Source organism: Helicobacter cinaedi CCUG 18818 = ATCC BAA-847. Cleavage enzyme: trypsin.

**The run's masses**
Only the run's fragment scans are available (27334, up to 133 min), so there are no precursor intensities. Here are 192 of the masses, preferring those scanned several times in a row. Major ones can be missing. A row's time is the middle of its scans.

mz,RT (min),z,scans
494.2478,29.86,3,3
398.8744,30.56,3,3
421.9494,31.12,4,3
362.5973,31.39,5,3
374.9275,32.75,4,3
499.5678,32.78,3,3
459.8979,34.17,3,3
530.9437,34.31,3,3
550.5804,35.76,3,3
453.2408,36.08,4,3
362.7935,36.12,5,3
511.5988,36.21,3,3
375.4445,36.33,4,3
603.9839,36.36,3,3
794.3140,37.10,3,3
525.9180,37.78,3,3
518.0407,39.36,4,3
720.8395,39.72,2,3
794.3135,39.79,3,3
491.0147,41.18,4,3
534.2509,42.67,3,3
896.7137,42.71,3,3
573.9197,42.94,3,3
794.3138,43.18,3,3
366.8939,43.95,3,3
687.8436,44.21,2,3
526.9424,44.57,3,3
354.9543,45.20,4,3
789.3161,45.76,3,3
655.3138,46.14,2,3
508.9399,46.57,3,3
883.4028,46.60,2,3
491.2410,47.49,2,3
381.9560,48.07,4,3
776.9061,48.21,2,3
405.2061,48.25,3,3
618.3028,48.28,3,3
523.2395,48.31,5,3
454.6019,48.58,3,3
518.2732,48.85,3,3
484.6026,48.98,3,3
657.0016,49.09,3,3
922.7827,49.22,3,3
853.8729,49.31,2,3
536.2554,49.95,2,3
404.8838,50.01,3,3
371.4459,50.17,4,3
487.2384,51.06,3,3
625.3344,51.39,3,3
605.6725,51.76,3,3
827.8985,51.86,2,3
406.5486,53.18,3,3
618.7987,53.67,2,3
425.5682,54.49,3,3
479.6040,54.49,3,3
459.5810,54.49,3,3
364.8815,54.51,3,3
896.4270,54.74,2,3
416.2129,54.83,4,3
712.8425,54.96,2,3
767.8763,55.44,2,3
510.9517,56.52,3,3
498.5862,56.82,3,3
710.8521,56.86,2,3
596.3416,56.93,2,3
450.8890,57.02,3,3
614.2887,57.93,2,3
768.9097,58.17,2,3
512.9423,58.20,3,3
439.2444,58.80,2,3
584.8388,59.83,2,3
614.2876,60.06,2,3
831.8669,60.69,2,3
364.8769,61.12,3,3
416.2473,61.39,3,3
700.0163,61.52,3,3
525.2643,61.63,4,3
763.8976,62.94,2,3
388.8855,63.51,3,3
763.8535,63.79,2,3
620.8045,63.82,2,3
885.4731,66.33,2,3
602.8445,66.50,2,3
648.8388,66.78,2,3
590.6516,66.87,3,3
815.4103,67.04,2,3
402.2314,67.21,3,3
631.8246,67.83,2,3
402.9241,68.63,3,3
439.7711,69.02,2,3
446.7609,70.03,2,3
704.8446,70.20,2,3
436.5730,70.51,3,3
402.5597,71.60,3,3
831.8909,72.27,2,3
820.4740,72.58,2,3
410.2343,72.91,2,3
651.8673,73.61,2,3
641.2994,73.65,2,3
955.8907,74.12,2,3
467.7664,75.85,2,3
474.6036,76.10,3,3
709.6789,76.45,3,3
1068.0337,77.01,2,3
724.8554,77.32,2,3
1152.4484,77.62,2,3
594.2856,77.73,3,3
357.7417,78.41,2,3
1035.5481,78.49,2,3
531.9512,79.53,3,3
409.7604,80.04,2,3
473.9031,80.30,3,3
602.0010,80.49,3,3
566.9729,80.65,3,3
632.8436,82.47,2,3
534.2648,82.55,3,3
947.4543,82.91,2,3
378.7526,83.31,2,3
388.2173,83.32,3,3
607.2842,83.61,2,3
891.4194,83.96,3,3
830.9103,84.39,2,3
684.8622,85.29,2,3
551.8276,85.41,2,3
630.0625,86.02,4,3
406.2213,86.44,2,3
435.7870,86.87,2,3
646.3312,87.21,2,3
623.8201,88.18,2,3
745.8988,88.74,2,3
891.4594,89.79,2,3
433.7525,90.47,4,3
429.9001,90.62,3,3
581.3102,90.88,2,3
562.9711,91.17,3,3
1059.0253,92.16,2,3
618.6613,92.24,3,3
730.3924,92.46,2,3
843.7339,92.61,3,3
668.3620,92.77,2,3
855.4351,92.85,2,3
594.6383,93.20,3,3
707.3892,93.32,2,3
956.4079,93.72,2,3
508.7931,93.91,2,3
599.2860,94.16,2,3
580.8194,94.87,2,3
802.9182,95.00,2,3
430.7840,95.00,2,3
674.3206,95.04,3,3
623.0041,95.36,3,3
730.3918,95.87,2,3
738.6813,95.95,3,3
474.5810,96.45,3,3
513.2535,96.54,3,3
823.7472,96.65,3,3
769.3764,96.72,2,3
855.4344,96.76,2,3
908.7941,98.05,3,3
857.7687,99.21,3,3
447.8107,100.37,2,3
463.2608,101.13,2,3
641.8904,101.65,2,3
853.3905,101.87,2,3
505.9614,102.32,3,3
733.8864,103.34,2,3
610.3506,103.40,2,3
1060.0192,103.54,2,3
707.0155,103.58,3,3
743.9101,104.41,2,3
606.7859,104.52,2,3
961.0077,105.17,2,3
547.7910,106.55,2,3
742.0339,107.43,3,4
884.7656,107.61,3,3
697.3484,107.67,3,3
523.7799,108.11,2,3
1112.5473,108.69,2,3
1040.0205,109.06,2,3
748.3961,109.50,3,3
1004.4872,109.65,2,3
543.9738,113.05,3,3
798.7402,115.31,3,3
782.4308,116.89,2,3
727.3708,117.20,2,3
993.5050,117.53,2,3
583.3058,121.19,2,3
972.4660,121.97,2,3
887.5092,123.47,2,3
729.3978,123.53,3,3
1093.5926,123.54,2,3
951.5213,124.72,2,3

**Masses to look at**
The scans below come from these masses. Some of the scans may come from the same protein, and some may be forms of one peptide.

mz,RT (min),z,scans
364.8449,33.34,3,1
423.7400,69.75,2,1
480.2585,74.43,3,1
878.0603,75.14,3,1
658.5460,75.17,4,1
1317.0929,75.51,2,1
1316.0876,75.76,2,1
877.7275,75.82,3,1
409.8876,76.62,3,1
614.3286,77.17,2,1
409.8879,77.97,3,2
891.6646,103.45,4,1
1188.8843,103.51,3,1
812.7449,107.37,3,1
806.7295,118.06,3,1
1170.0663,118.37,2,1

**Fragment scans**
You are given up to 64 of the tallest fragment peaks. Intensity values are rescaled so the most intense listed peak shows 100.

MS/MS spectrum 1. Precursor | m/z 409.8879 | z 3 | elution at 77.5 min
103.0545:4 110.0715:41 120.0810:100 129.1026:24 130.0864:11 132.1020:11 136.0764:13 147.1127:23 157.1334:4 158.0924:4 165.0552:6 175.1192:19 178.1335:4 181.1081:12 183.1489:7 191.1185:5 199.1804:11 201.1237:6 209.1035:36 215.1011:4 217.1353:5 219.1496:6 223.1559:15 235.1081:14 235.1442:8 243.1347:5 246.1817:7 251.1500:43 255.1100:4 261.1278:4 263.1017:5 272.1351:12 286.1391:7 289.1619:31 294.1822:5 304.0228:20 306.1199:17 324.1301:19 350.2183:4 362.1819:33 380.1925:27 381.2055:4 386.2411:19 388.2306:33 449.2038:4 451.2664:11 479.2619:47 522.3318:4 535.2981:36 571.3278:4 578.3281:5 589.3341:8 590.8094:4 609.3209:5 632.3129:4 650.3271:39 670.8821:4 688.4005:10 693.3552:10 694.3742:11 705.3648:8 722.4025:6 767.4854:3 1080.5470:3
Candidate peptides:
  HLEVVDFVNR (secure, 99%)
Source protein: Membrane-bound hydrogenase 1 large subunit (hyaB, A0AAI8QGT9)
Marked peaks: 175.1192 = y1 | 289.1619 = y2 | 388.2306 = y3 | 535.2981 = y4 | 650.3271 = y5 | 251.1500 = b2 | 380.1925 = b3 | 479.2619 = b4 | 578.3281 = b5 | 693.3552 = b6 | 158.0924 = y1-NH3 | 272.1351 = y2-NH3 | 632.3129 = y5-H2O | 362.1819 = b3-H2O | 223.1559 = a2 | 451.2664 = a4 | 215.1011 = int. VD | 235.1081 = int. DF-CO | 243.1347 = int. LE | 263.1017 = int. DF | 110.0715 = imm(H) | 120.0810 = imm(F)

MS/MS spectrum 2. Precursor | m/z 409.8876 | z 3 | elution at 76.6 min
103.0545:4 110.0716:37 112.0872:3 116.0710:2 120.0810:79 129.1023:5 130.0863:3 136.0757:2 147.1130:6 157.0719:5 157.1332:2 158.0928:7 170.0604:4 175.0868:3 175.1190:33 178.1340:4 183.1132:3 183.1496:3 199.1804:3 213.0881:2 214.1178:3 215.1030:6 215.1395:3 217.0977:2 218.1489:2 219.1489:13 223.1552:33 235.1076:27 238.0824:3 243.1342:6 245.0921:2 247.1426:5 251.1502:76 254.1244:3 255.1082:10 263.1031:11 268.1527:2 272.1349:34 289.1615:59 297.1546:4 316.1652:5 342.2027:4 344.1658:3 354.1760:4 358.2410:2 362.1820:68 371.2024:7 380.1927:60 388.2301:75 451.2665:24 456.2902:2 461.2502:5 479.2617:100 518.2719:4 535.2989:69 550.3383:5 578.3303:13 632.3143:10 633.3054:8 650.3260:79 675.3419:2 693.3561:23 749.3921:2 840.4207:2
The same precursor as scan 1. The peaks in common include that scan's b4, b5, b6, y1, y2, y3, y4 and y5.
Candidate peptides:
  HLEVVDFVNR (secure, 99%)
Source protein: Membrane-bound hydrogenase 1 large subunit (hyaB, A0AAI8QGT9)
Marked peaks: 175.1190 = y1 | 289.1615 = y2 | 388.2301 = y3 | 535.2989 = y4 | 268.1527 = y4^2+ | 650.3260 = y5 | 749.3921 = y6 | 251.1502 = b2 | 380.1927 = b3 | 479.2617 = b4 | 578.3303 = b5 | 693.3561 = b6 | 840.4207 = b7 | 158.0928 = y1-NH3 | 272.1349 = y2-NH3 | 371.2024 = y3-NH3 | 518.2719 = y4-NH3 | 632.3143 = y5-H2O | 362.1820 = b3-H2O | 461.2502 = b4-H2O | 675.3419 = b6-H2O | 223.1552 = a2 | 451.2665 = a4 | 550.3383 = a5 | 214.1178 = int. VN | 215.1030 = int. VD | 215.1395 = int. LE-CO | 219.1489 = int. FV-CO | 235.1076 = int. DF-CO | 243.1342 = int. LE | 247.1426 = int. FV | 263.1031 = int. DF | 342.2027 = int. LEV | 110.0716 = imm(H) | 112.0872 = imm(R-NH3) | 120.0810 = imm(F)

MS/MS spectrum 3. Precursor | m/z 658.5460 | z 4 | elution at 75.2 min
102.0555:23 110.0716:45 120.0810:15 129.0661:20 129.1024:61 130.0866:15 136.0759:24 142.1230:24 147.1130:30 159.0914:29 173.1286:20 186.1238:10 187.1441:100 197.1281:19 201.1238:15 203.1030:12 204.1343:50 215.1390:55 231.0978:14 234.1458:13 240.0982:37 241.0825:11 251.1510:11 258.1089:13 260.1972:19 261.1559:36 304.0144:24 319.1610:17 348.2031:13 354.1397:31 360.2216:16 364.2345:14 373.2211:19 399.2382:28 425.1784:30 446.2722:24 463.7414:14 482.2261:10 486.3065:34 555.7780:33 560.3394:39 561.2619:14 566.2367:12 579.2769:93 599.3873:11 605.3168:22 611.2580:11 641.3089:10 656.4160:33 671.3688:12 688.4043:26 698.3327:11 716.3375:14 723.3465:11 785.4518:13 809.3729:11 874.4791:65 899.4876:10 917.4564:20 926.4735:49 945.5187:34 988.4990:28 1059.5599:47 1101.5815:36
Candidate peptides:
  ITEEATHSWYEDNEPLHPYDGK (probable, 90%)
Source protein: Membrane-bound hydrogenase 1 large subunit (hyaB, A0AAI8QGT9)
Marked peaks: 147.1130 = y1 | 204.1343 = y2 | 319.1610 = y3 | 482.2261 = y4 | 579.2769 = y5 | 716.3375 = y6 | 926.4735 = y8 | 463.7414 = y8^2+ | 215.1390 = b2 | 129.1024 = y1-H2O | 130.0866 = y1-NH3 | 186.1238 = y2-H2O | 561.2619 = y5-H2O | 698.3327 = y6-H2O | 197.1281 = b2-H2O | 187.1441 = a2 | 348.2031 = int. PLH | 723.3465 = int. PLHPYD | 102.0555 = imm(E) | 110.0716 = imm(H) | 136.0759 = imm(Y) | 159.0914 = imm(W)

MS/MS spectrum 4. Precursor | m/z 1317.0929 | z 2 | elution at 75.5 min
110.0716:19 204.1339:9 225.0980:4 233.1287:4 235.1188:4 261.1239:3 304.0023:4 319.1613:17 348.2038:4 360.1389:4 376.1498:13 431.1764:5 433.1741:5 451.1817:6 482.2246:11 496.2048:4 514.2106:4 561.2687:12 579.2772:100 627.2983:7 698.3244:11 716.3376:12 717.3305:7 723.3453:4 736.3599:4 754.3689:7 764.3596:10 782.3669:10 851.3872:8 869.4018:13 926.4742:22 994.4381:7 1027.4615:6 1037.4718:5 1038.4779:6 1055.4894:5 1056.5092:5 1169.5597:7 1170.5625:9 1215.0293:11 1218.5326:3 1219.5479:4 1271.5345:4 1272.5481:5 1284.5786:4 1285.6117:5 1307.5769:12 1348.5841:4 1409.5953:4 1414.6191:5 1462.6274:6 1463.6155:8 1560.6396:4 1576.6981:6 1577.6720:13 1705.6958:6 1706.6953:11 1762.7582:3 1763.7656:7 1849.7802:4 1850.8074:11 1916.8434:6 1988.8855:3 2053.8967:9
Candidate peptides:
  ITEEATHSWYEDNEPLHPYDGK at M+2 (probable, 90%)
  ITEEATHSWYEDN(deam)EPLHPYDGK at M+1 (outside chance, 10%)
Source protein: Membrane-bound hydrogenase 1 large subunit (hyaB, A0AAI8QGT9)
Marked peaks (best match): 204.1339 = y2 | 319.1613 = y3 | 482.2246 = y4 | 579.2772 = y5 | 716.3376 = y6 | 926.4742 = y8 | 1169.5597 = y10 | 1284.5786 = y11 | 1576.6981 = y13 | 1762.7582 = y14 | 782.3669 = b7 | 869.4018 = b8 | 1055.4894 = b9 | 1218.5326 = b10 | 1462.6274 = b12 | 1705.6958 = b14 | 561.2687 = y5-H2O | 698.3244 = y6-H2O | 1038.4779 = y9-NH3 | 627.2983 = b6-H2O | 764.3596 = b7-H2O | 851.3872 = b8-H2O | 1037.4718 = b9-H2O | 754.3689 = a7 | 1307.5769 = precursor-NH3^2+ | 225.0980 = int. HS | 233.1287 = int. PY-CO | 235.1188 = int. HP | 261.1239 = int. PY | 348.2038 = int. PLH | 360.1389 = int. TEE | 376.1498 = int. PYD | 431.1764 = int. TEEA | 433.1741 = int. PYDG | 723.3453 = int. PLHPYD | 110.0716 = imm(H) | 1170.5625 = y10 M+1 | 1706.6953 = b14 M+1 | 1763.7656 = y14 M+1

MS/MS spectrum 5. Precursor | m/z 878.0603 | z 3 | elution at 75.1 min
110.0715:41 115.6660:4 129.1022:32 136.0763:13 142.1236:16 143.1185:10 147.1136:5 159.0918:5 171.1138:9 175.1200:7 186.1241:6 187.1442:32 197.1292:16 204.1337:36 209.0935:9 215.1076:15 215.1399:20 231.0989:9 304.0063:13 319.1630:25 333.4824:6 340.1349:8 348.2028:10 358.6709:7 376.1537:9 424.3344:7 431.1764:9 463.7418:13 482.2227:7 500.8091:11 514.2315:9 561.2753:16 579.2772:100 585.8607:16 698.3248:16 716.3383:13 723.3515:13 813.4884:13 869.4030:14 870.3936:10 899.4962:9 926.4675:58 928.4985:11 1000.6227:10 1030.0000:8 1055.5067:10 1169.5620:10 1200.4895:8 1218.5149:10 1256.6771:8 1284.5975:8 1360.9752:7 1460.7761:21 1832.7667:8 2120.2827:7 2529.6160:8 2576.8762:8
Candidate peptides:
  ITEEATHSWYEDNEPLHPYDGK at M+1 (secure, 99%)
Source protein: Membrane-bound hydrogenase 1 large subunit (hyaB, A0AAI8QGT9)
Marked peaks: 147.1136 = y1 | 204.1337 = y2 | 319.1630 = y3 | 482.2227 = y4 | 579.2772 = y5 | 716.3383 = y6 | 358.6709 = y6^2+ | 926.4675 = y8 | 463.7418 = y8^2+ | 1055.5067 = y9 | 1169.5620 = y10 | 1284.5975 = y11 | 215.1399 = b2 | 869.4030 = b8 | 129.1022 = y1-H2O | 186.1241 = y2-H2O | 561.2753 = y5-H2O | 698.3248 = y6-H2O | 1832.7667 = y15-NH3 | 1200.4895 = y20-NH3^2+ | 197.1292 = b2-H2O | 187.1442 = a2 | 231.0989 = int. TE | 348.2028 = int. PLH | 376.1537 = int. PYD | 431.1764 = int. TEEA | 723.3515 = int. PLHPYD | 110.0715 = imm(H) | 136.0763 = imm(Y) | 159.0918 = imm(W)

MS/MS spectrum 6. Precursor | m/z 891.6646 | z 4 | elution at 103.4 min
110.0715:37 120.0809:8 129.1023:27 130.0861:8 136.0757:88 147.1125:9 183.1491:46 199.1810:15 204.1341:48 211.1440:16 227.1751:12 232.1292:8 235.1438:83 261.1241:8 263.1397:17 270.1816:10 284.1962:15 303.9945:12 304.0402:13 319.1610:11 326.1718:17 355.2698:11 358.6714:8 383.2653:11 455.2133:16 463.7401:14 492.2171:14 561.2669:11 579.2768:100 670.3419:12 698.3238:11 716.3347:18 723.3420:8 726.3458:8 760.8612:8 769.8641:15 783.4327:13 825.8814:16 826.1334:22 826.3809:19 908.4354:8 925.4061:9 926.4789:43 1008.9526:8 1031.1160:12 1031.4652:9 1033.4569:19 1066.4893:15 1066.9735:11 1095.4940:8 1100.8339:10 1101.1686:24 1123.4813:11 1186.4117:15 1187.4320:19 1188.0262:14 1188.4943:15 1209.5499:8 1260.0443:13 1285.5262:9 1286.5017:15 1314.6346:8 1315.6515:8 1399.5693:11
Candidate peptides:
  VYPIDESKITEEATHSWYEDNEPLHPYDGK at M+1 (probable, 90%)
Source protein: Membrane-bound hydrogenase 1 large subunit (hyaB, A0AAI8QGT9)
Marked peaks: 147.1125 = y1 | 204.1341 = y2 | 319.1610 = y3 | 579.2768 = y5 | 716.3347 = y6 | 358.6714 = y6^2+ | 926.4789 = y8 | 463.7401 = y8^2+ | 925.4061 = y15^2+ | 1100.8339 = y28^3+ | 825.8814 = y28^4+ | 263.1397 = b2 | 129.1023 = y1-H2O | 130.0861 = y1-NH3 | 561.2669 = y5-H2O | 698.3238 = y6-H2O | 235.1438 = a2 | 183.1491 = int. PI-CO | 211.1440 = int. PI | 261.1241 = int. YP | 326.1718 = int. PID | 455.2133 = int. PIDE | 670.3419 = int. PIDESK | 723.3420 = int. PLHPYD | 110.0715 = imm(H) | 136.0757 = imm(Y) | 826.1334 = y28^4+ M+1 | 826.3809 = y28^4+ M+2 | 1101.1686 = y28^3+ M+1

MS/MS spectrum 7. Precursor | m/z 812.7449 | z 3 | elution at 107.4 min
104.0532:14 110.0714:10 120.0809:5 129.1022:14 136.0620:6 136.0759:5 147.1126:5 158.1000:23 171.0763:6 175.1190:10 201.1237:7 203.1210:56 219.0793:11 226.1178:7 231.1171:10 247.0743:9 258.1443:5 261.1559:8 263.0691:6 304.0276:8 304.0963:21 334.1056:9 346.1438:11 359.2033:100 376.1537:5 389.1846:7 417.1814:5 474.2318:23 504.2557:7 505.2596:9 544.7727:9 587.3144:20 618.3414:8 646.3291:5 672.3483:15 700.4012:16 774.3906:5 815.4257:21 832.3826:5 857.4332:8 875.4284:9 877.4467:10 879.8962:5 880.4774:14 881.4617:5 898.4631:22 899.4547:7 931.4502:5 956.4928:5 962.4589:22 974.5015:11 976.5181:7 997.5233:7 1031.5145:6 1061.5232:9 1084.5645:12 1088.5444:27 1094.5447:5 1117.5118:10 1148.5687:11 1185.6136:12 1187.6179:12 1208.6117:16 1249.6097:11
Candidate peptides:
  NPHPQSLTVGGVTSVM(ox)DILDPSR (secure, 99%)
Source protein: Membrane-bound hydrogenase 1 large subunit (hyaB, A0AAI8QGT9)
Marked peaks: 175.1190 = y1 | 359.2033 = y3 | 474.2318 = y4 | 587.3144 = y5 | 700.4012 = y6 | 815.4257 = y7 | 962.4589 = y8 | 1061.5232 = y9 | 1148.5687 = y10 | 1249.6097 = y11 | 774.3906 = b7 | 875.4284 = b8 | 974.5015 = b9 | 1031.5145 = b10 | 1088.5444 = b11 | 544.7727 = b11^2+ | 1187.6179 = b12 | 898.4631 = y8-CH4SO | 1084.5645 = y10-CH4SO | 1185.6136 = y11-CH4SO | 857.4332 = b8-H2O | 956.4928 = b9-H2O | 201.1237 = int. SL | 226.1178 = int. PQ | 258.1443 = int. TVG | 263.0691 = int. M(ox)D | 376.1537 = int. M(ox)DI | 104.0532 = imm(M) | 110.0714 = imm(H)

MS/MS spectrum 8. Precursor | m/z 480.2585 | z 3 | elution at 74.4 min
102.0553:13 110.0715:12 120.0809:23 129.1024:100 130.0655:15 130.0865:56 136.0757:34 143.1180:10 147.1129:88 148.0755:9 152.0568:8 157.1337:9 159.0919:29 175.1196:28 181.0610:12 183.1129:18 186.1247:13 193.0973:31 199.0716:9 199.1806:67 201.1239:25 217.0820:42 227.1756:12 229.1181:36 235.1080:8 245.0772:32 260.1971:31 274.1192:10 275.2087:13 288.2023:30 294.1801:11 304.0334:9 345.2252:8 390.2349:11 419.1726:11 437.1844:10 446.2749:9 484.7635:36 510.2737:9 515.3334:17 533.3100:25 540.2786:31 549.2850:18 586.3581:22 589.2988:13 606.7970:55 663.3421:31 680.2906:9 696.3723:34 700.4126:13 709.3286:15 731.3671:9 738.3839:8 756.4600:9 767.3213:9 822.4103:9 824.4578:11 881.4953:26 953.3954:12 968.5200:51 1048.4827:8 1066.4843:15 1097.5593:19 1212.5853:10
Candidate peptides:
  ILDESGKYSWIK (secure, 99%)
Source protein: Membrane-bound hydrogenase 1 large subunit (hyaB, A0AAI8QGT9)
Marked peaks: 147.1129 = y1 | 260.1971 = y2 | 446.2749 = y3 | 533.3100 = y4 | 696.3723 = y5 | 824.4578 = y6 | 881.4953 = y7 | 968.5200 = y8 | 484.7635 = y8^2+ | 1097.5593 = y9 | 549.2850 = y9^2+ | 1212.5853 = y10 | 606.7970 = y10^2+ | 663.3421 = y11^2+ | 227.1756 = b2 | 129.1024 = y1-H2O | 130.0865 = y1-NH3 | 540.2786 = y9-H2O^2+ | 199.1806 = a2 | 186.1247 = int. GK | 199.0716 = int. ES-H2O | 201.1239 = int. LD-CO | 217.0820 = int. ES | 229.1181 = int. LD | 245.0772 = int. DE | 274.1192 = int. SW | 419.1726 = int. YSW-H2O | 437.1844 = int. YSW | 102.0553 = imm(E) | 136.0757 = imm(Y) | 159.0919 = imm(W)

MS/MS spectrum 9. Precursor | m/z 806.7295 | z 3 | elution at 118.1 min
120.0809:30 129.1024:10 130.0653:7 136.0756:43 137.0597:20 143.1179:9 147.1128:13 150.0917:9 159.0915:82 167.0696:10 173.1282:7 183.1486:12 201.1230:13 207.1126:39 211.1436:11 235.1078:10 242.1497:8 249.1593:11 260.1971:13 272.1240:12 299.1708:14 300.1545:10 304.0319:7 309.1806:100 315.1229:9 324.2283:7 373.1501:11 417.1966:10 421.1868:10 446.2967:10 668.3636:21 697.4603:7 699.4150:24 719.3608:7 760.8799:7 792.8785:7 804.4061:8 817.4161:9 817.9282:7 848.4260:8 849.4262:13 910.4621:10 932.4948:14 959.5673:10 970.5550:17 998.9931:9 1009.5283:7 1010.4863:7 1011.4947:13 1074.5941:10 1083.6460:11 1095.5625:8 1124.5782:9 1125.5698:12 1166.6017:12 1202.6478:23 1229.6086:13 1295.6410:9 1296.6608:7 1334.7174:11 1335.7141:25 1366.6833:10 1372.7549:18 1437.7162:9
Candidate peptides:
  AYWADIIM(ox)AAEAYKNEDSVLK at M+1 (secure, 99%)
Source protein: Membrane-bound hydrogenase 1 large subunit (hyaB, A0AAI8QGT9)
Marked peaks: 147.1128 = y1 | 260.1971 = y2 | 446.2967 = y4 | 804.4061 = y7 | 932.4948 = y8 | 1095.5625 = y9 | 1166.6017 = y10 | 1295.6410 = y11 | 1366.6833 = y12 | 1437.7162 = y13 | 719.3608 = y13^2+ | 792.8785 = y14^2+ | 849.4262 = y15^2+ | 998.9931 = y18^2+ | 235.1078 = b2 | 421.1868 = b3 | 129.1024 = y1-H2O | 760.8799 = y14-CH4SO^2+ | 207.1126 = a2 | 272.1240 = int. AAE | 300.1545 = int. ADI | 373.1501 = int. WAD | 136.0756 = imm(Y) | 159.0915 = imm(W)

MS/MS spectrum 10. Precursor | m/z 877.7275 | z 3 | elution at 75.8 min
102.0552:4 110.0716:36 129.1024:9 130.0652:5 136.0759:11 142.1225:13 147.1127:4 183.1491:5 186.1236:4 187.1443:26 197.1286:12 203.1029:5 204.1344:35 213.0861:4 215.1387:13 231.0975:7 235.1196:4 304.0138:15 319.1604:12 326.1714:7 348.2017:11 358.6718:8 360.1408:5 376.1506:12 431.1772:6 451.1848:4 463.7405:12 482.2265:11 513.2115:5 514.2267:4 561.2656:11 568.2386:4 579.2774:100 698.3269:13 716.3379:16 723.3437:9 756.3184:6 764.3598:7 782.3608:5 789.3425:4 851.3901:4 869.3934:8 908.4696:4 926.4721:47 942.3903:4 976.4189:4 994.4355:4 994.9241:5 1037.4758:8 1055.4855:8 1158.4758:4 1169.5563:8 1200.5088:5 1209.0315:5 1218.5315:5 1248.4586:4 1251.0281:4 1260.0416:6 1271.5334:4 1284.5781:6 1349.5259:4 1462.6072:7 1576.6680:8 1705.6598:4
Same neutral mass as scan 3, at another charge. Shared peaks include scan 3's y1, y2, y3, y4, y5, y6, y8 and y8^2+.
Candidate peptides:
  ITEEATHSWYEDNEPLHPYDGK (secure, 99%)
Source protein: Membrane-bound hydrogenase 1 large subunit (hyaB, A0AAI8QGT9)
Marked peaks: 147.1127 = y1 | 204.1344 = y2 | 319.1604 = y3 | 482.2265 = y4 | 579.2774 = y5 | 716.3379 = y6 | 358.6718 = y6^2+ | 926.4721 = y8 | 463.7405 = y8^2+ | 1169.5563 = y10 | 1284.5781 = y11 | 1209.0315 = y20^2+ | 215.1387 = b2 | 782.3608 = b7 | 869.3934 = b8 | 1055.4855 = b9 | 1218.5315 = b10 | 1462.6072 = b12 | 1576.6680 = b13 | 129.1024 = y1-H2O | 186.1236 = y2-H2O | 561.2656 = y5-H2O | 698.3269 = y6-H2O | 908.4696 = y8-H2O | 1251.0281 = y21-NH3^2+ | 197.1286 = b2-H2O | 326.1714 = b3-H2O | 764.3598 = b7-H2O | 851.3901 = b8-H2O | 1037.4758 = b9-H2O | 187.1443 = a2 | 203.1029 = int. TE-CO | 213.0861 = int. TE-H2O | 231.0975 = int. TE | 235.1196 = int. HP | 348.2017 = int. PLH | 360.1408 = int. TEE | 376.1506 = int. PYD | 431.1772 = int. TEEA | 513.2115 = int. HPYD | 723.3437 = int. PLHPYD | 102.0552 = imm(E) | 110.0716 = imm(H) | 136.0759 = imm(Y)

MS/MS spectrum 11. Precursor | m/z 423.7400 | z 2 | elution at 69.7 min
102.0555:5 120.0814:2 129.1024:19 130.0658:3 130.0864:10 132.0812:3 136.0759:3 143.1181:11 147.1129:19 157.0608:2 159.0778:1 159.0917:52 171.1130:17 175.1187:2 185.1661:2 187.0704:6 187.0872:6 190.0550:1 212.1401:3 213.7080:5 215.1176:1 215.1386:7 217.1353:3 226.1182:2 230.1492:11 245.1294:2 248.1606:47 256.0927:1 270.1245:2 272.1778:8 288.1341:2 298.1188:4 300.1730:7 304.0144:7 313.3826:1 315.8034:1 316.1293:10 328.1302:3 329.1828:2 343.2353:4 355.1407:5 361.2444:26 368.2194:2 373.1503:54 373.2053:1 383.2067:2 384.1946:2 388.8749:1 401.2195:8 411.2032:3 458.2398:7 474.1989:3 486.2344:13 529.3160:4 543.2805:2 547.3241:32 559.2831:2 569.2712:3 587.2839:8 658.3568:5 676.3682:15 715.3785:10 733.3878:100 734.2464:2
Candidate peptides:
  LGEWLTK (secure, 99%)
Source protein: Membrane-bound hydrogenase 1 large subunit (hyaB, A0AAI8QGT9)
Marked peaks: 147.1129 = y1 | 248.1606 = y2 | 361.2444 = y3 | 547.3241 = y4 | 676.3682 = y5 | 733.3878 = y6 | 171.1130 = b2 | 486.2344 = b4 | 129.1024 = y1-H2O | 130.0864 = y1-NH3 | 230.1492 = y2-H2O | 343.2353 = y3-H2O | 529.3160 = y4-H2O | 658.3568 = y5-H2O | 715.3785 = y6-H2O | 143.1181 = a2 | 458.2398 = a4 | 159.0778 = int. GE-CO | 187.0704 = int. GE | 215.1386 = int. LT | 272.1778 = int. WL-CO | 288.1341 = int. EW-CO | 298.1188 = int. EW-H2O | 300.1730 = int. WL | 316.1293 = int. EW | 355.1407 = int. GEW-H2O | 373.1503 = int. GEW | 383.2067 = int. WLT-H2O | 401.2195 = int. WLT | 102.0555 = imm(E) | 159.0917 = imm(W)

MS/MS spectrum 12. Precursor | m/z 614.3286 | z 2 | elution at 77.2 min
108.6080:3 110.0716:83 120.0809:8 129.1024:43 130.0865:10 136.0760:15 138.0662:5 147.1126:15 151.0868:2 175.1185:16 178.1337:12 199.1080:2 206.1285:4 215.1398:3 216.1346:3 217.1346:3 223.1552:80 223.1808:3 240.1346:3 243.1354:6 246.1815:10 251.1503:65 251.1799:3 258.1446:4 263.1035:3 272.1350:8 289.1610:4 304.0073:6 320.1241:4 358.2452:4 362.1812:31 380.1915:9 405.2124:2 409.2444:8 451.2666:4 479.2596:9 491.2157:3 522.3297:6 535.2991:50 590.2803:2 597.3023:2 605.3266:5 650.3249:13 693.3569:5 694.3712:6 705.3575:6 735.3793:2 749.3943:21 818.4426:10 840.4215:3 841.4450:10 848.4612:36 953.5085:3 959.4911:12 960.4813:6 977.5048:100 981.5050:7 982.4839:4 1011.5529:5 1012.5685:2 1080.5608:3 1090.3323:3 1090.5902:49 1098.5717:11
The same neutral mass as scan 1, at another charge and at about the same time. The peaks in common include that scan's b2, b3, b4, b6, y1, y2, y4 and y5.
Candidate peptides:
  HLEVVDFVNR (secure, 99%)
Source protein: Membrane-bound hydrogenase 1 large subunit (hyaB, A0AAI8QGT9)
Marked peaks: 175.1185 = y1 | 289.1610 = y2 | 535.2991 = y4 | 650.3249 = y5 | 749.3943 = y6 | 848.4612 = y7 | 977.5048 = y8 | 1090.5902 = y9 | 251.1503 = b2 | 380.1915 = b3 | 479.2596 = b4 | 693.3569 = b6 | 840.4215 = b7 | 272.1350 = y2-NH3 | 959.4911 = y8-H2O | 960.4813 = y8-NH3 | 362.1812 = b3-H2O | 223.1552 = a2 | 451.2666 = a4 | 605.3266 = precursor-H2O^2+ | 215.1398 = int. LE-CO | 243.1354 = int. LE | 263.1035 = int. DF | 110.0716 = imm(H) | 120.0809 = imm(F)
Probably co-isolated: KSGIFGDLYVK/2 at m/z 613.84, with 147.1126 = y1 | 216.1346 = b2 | 246.1815 = y2 | 409.2444 = y3 | 522.3297 = y4 | 694.3712 = y6 | 705.3575 = b7 | 818.4426 = b8 | 841.4450 = y7 | 981.5050 = b9 | 1011.5529 = y9

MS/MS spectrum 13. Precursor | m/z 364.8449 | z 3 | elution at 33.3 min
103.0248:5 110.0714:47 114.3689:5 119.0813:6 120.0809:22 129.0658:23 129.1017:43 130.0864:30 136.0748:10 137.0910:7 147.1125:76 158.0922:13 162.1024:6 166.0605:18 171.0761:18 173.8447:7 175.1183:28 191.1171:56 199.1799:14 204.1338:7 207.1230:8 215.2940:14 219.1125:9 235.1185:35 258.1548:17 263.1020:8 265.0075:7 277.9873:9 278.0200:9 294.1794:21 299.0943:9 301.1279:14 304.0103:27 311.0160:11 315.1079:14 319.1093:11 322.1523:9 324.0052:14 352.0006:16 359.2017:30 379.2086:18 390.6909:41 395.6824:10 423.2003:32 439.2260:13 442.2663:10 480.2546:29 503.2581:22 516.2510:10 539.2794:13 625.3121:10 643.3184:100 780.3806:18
Candidate peptides:
  TNPHYTGFR (secure, 99%)
Source protein: Membrane-bound hydrogenase 1 large subunit (hyaB, A0AAI8QGT9)
Marked peaks: 175.1183 = y1 | 379.2086 = y3 | 480.2546 = y4 | 643.3184 = y5 | 780.3806 = y6 | 390.6909 = y6^2+ | 158.0922 = y1-NH3 | 625.3121 = y5-H2O | 110.0714 = imm(H) | 120.0809 = imm(F) | 136.0748 = imm(Y)

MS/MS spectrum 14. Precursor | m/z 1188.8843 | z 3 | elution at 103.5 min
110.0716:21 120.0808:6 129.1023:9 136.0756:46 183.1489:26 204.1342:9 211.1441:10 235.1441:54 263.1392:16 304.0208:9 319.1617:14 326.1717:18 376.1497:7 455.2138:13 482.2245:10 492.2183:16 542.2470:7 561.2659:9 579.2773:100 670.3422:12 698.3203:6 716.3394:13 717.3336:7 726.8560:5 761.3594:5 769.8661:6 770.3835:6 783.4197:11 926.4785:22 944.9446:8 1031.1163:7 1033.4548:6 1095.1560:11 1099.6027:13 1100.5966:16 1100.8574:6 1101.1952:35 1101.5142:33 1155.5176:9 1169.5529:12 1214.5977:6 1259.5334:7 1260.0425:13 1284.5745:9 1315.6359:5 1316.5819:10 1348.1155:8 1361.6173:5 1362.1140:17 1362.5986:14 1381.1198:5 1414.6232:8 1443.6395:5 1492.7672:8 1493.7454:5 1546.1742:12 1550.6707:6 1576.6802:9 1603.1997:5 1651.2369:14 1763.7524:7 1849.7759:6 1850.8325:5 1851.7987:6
Candidate peptides:
  VYPIDESKITEEATHSWYEDNEPLHPYDGK at M+2 (favoured, 80%)
  VYPIDESKITEEATHSWYEDN(deam)EPLHPYDGK at M+1 (outside chance, 10%)
Source protein: Membrane-bound hydrogenase 1 large subunit (hyaB, A0AAI8QGT9)
Marked peaks (best match): 204.1342 = y2 | 319.1617 = y3 | 482.2245 = y4 | 579.2773 = y5 | 716.3394 = y6 | 926.4785 = y8 | 1169.5529 = y10 | 1284.5745 = y11 | 1576.6802 = y13 | 1849.7759 = y15 | 1259.5334 = y21^2+ | 263.1392 = b2 | 717.3336 = b6 | 129.1023 = y1-H2O | 561.2659 = y5-H2O | 698.3203 = y6-H2O | 1414.6232 = y24-H2O^2+ | 235.1441 = a2 | 183.1489 = int. PI-CO | 211.1441 = int. PI | 326.1717 = int. PID | 376.1497 = int. PYD | 455.2138 = int. PIDE | 542.2470 = int. PIDES | 670.3422 = int. PIDESK | 110.0716 = imm(H) | 136.0756 = imm(Y) | 1260.0425 = y21^2+ M+1

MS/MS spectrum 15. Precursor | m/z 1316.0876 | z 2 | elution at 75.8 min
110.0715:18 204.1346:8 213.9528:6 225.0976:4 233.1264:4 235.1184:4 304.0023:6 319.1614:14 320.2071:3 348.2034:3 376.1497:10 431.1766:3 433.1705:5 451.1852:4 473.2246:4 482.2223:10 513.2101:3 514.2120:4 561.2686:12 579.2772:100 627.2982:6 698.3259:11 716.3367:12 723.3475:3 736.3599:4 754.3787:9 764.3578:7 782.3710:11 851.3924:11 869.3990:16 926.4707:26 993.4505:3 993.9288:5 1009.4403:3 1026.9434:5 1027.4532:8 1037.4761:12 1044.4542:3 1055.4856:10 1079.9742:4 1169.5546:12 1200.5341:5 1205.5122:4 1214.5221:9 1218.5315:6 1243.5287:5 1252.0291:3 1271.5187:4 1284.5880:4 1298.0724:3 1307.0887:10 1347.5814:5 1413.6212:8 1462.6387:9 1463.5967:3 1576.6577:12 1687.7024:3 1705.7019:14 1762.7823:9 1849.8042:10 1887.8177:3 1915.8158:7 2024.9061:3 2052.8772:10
Same neutral mass as scan 10, at another charge and at about the same time. The peaks in common include scan 10's y2, y3, y4, y5, y6, y8, y10 and y11.
Candidate peptides:
  ITEEATHSWYEDNEPLHPYDGK (secure, 99%)
Source protein: Membrane-bound hydrogenase 1 large subunit (hyaB, A0AAI8QGT9)
Marked peaks: 204.1346 = y2 | 319.1614 = y3 | 482.2223 = y4 | 579.2772 = y5 | 716.3367 = y6 | 926.4707 = y8 | 1169.5546 = y10 | 1284.5880 = y11 | 1413.6212 = y12 | 1762.7823 = y14 | 1849.8042 = y15 | 993.9288 = y16^2+ | 1044.4542 = y17^2+ | 1079.9742 = y18^2+ | 473.2246 = b4 | 782.3710 = b7 | 869.3990 = b8 | 1055.4856 = b9 | 1218.5315 = b10 | 1347.5814 = b11 | 1576.6577 = b13 | 1705.7019 = b14 | 1915.8158 = b16 | 2052.8772 = b17 | 1026.9434 = b17^2+ | 1214.5221 = b20^2+ | 561.2686 = y5-H2O | 698.3259 = y6-H2O | 627.2982 = b6-H2O | 764.3578 = b7-H2O | 851.3924 = b8-H2O | 1037.4761 = b9-H2O | 1200.5341 = b10-H2O | 1687.7024 = b14-H2O | 1205.5122 = b20-H2O^2+ | 2024.9061 = a17 | 1307.0887 = precursor-H2O^2+ | 225.0976 = int. HS | 235.1184 = int. HP | 348.2034 = int. PLH | 376.1497 = int. PYD | 431.1766 = int. TEEA | 433.1705 = int. PYDG | 513.2101 = int. HPYD | 723.3475 = int. PLHPYD | 110.0715 = imm(H) | 1027.4532 = b17^2+ M+1

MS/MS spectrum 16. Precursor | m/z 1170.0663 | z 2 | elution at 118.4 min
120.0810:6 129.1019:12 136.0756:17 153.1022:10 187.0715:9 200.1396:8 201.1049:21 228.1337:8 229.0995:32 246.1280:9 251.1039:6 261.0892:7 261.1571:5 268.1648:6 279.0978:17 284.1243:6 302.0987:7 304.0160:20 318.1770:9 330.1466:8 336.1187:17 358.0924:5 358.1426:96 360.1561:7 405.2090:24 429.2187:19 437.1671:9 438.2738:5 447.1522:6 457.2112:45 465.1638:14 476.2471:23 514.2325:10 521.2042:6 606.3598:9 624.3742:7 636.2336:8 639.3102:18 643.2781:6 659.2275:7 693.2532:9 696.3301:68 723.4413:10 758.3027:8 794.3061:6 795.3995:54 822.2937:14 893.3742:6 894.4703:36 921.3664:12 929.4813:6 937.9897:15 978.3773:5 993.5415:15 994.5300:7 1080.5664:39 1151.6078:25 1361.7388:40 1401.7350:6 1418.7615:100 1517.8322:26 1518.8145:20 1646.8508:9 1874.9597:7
Candidate peptides:
  YDGEPMEVGPLASVVVGYASGNK (secure, 99%)
Source protein: Membrane-bound hydrogenase 1 large subunit (hyaB, A0AAI8QGT9)
Marked peaks: 261.1571 = y2 | 318.1770 = y3 | 405.2090 = y4 | 476.2471 = y5 | 639.3102 = y6 | 696.3301 = y7 | 795.3995 = y8 | 894.4703 = y9 | 993.5415 = y10 | 1080.5664 = y11 | 1151.6078 = y12 | 1361.7388 = y14 | 1418.7615 = y15 | 1517.8322 = y16 | 1874.9597 = y19 | 937.9897 = y19^2+ | 279.0978 = b2 | 336.1187 = b3 | 465.1638 = b4 | 693.2532 = b6 | 822.2937 = b7 | 921.3664 = b8 | 978.3773 = b9 | 129.1019 = y1-H2O | 1401.7350 = y15-NH3 | 929.4813 = y19-NH3^2+ | 261.0892 = b2-H2O | 447.1522 = b4-H2O | 251.1039 = a2 | 437.1671 = a4 | 794.3061 = a7 | 893.3742 = a8 | 187.0715 = int. GE | 201.1049 = int. PM-CO | 229.0995 = int. PM | 268.1648 = int. GPL | 284.1243 = int. GEP | 302.0987 = int. DGE | 358.1426 = int. EPM | 360.1561 = int. MEV | 457.2112 = int. PMEV | 514.2325 = int. PMEVG | 136.0756 = imm(Y)

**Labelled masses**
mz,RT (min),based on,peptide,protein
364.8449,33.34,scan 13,TNPHYTGFR,hyaB
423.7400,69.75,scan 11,LGEWLTK,hyaB
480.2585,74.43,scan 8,ILDESGKYSWIK,hyaB
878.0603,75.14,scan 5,ITEEATHSWYEDNEPLHPYDGK at M+1,hyaB
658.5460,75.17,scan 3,ITEEATHSWYEDNEPLHPYDGK,hyaB
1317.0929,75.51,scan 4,ITEEATHSWYEDNEPLHPYDGK at M+2,hyaB
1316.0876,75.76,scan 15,ITEEATHSWYEDNEPLHPYDGK,hyaB
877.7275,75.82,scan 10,ITEEATHSWYEDNEPLHPYDGK,hyaB
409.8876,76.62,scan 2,HLEVVDFVNR,hyaB
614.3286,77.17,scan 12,HLEVVDFVNR,hyaB
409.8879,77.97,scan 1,HLEVVDFVNR,hyaB
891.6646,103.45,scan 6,VYPIDESKITEEATHSWYEDNEPLHPYDGK at M+1,hyaB
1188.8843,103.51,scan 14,VYPIDESKITEEATHSWYEDNEPLHPYDGK at M+2 (uncertain),hyaB
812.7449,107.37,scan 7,NPHPQSLTVGGVTSVM(ox)DILDPSR,hyaB
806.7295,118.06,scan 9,AYWADIIM(ox)AAEAYKNEDSVLK at M+1,hyaB
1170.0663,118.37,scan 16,YDGEPMEVGPLASVVVGYASGNK,hyaB

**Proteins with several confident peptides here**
- Scans 1, 2, 3, 4, 5, 6, 7, 8, 9, 10, 11, 12, 13, 14, 15 and 16: 9 peptides of Membrane-bound hydrogenase 1 large subunit (hyaB, A0AAI8QGT9). These scans cover residues 214-274, 309-347, 363-374 and 378-400 of its 576 residues.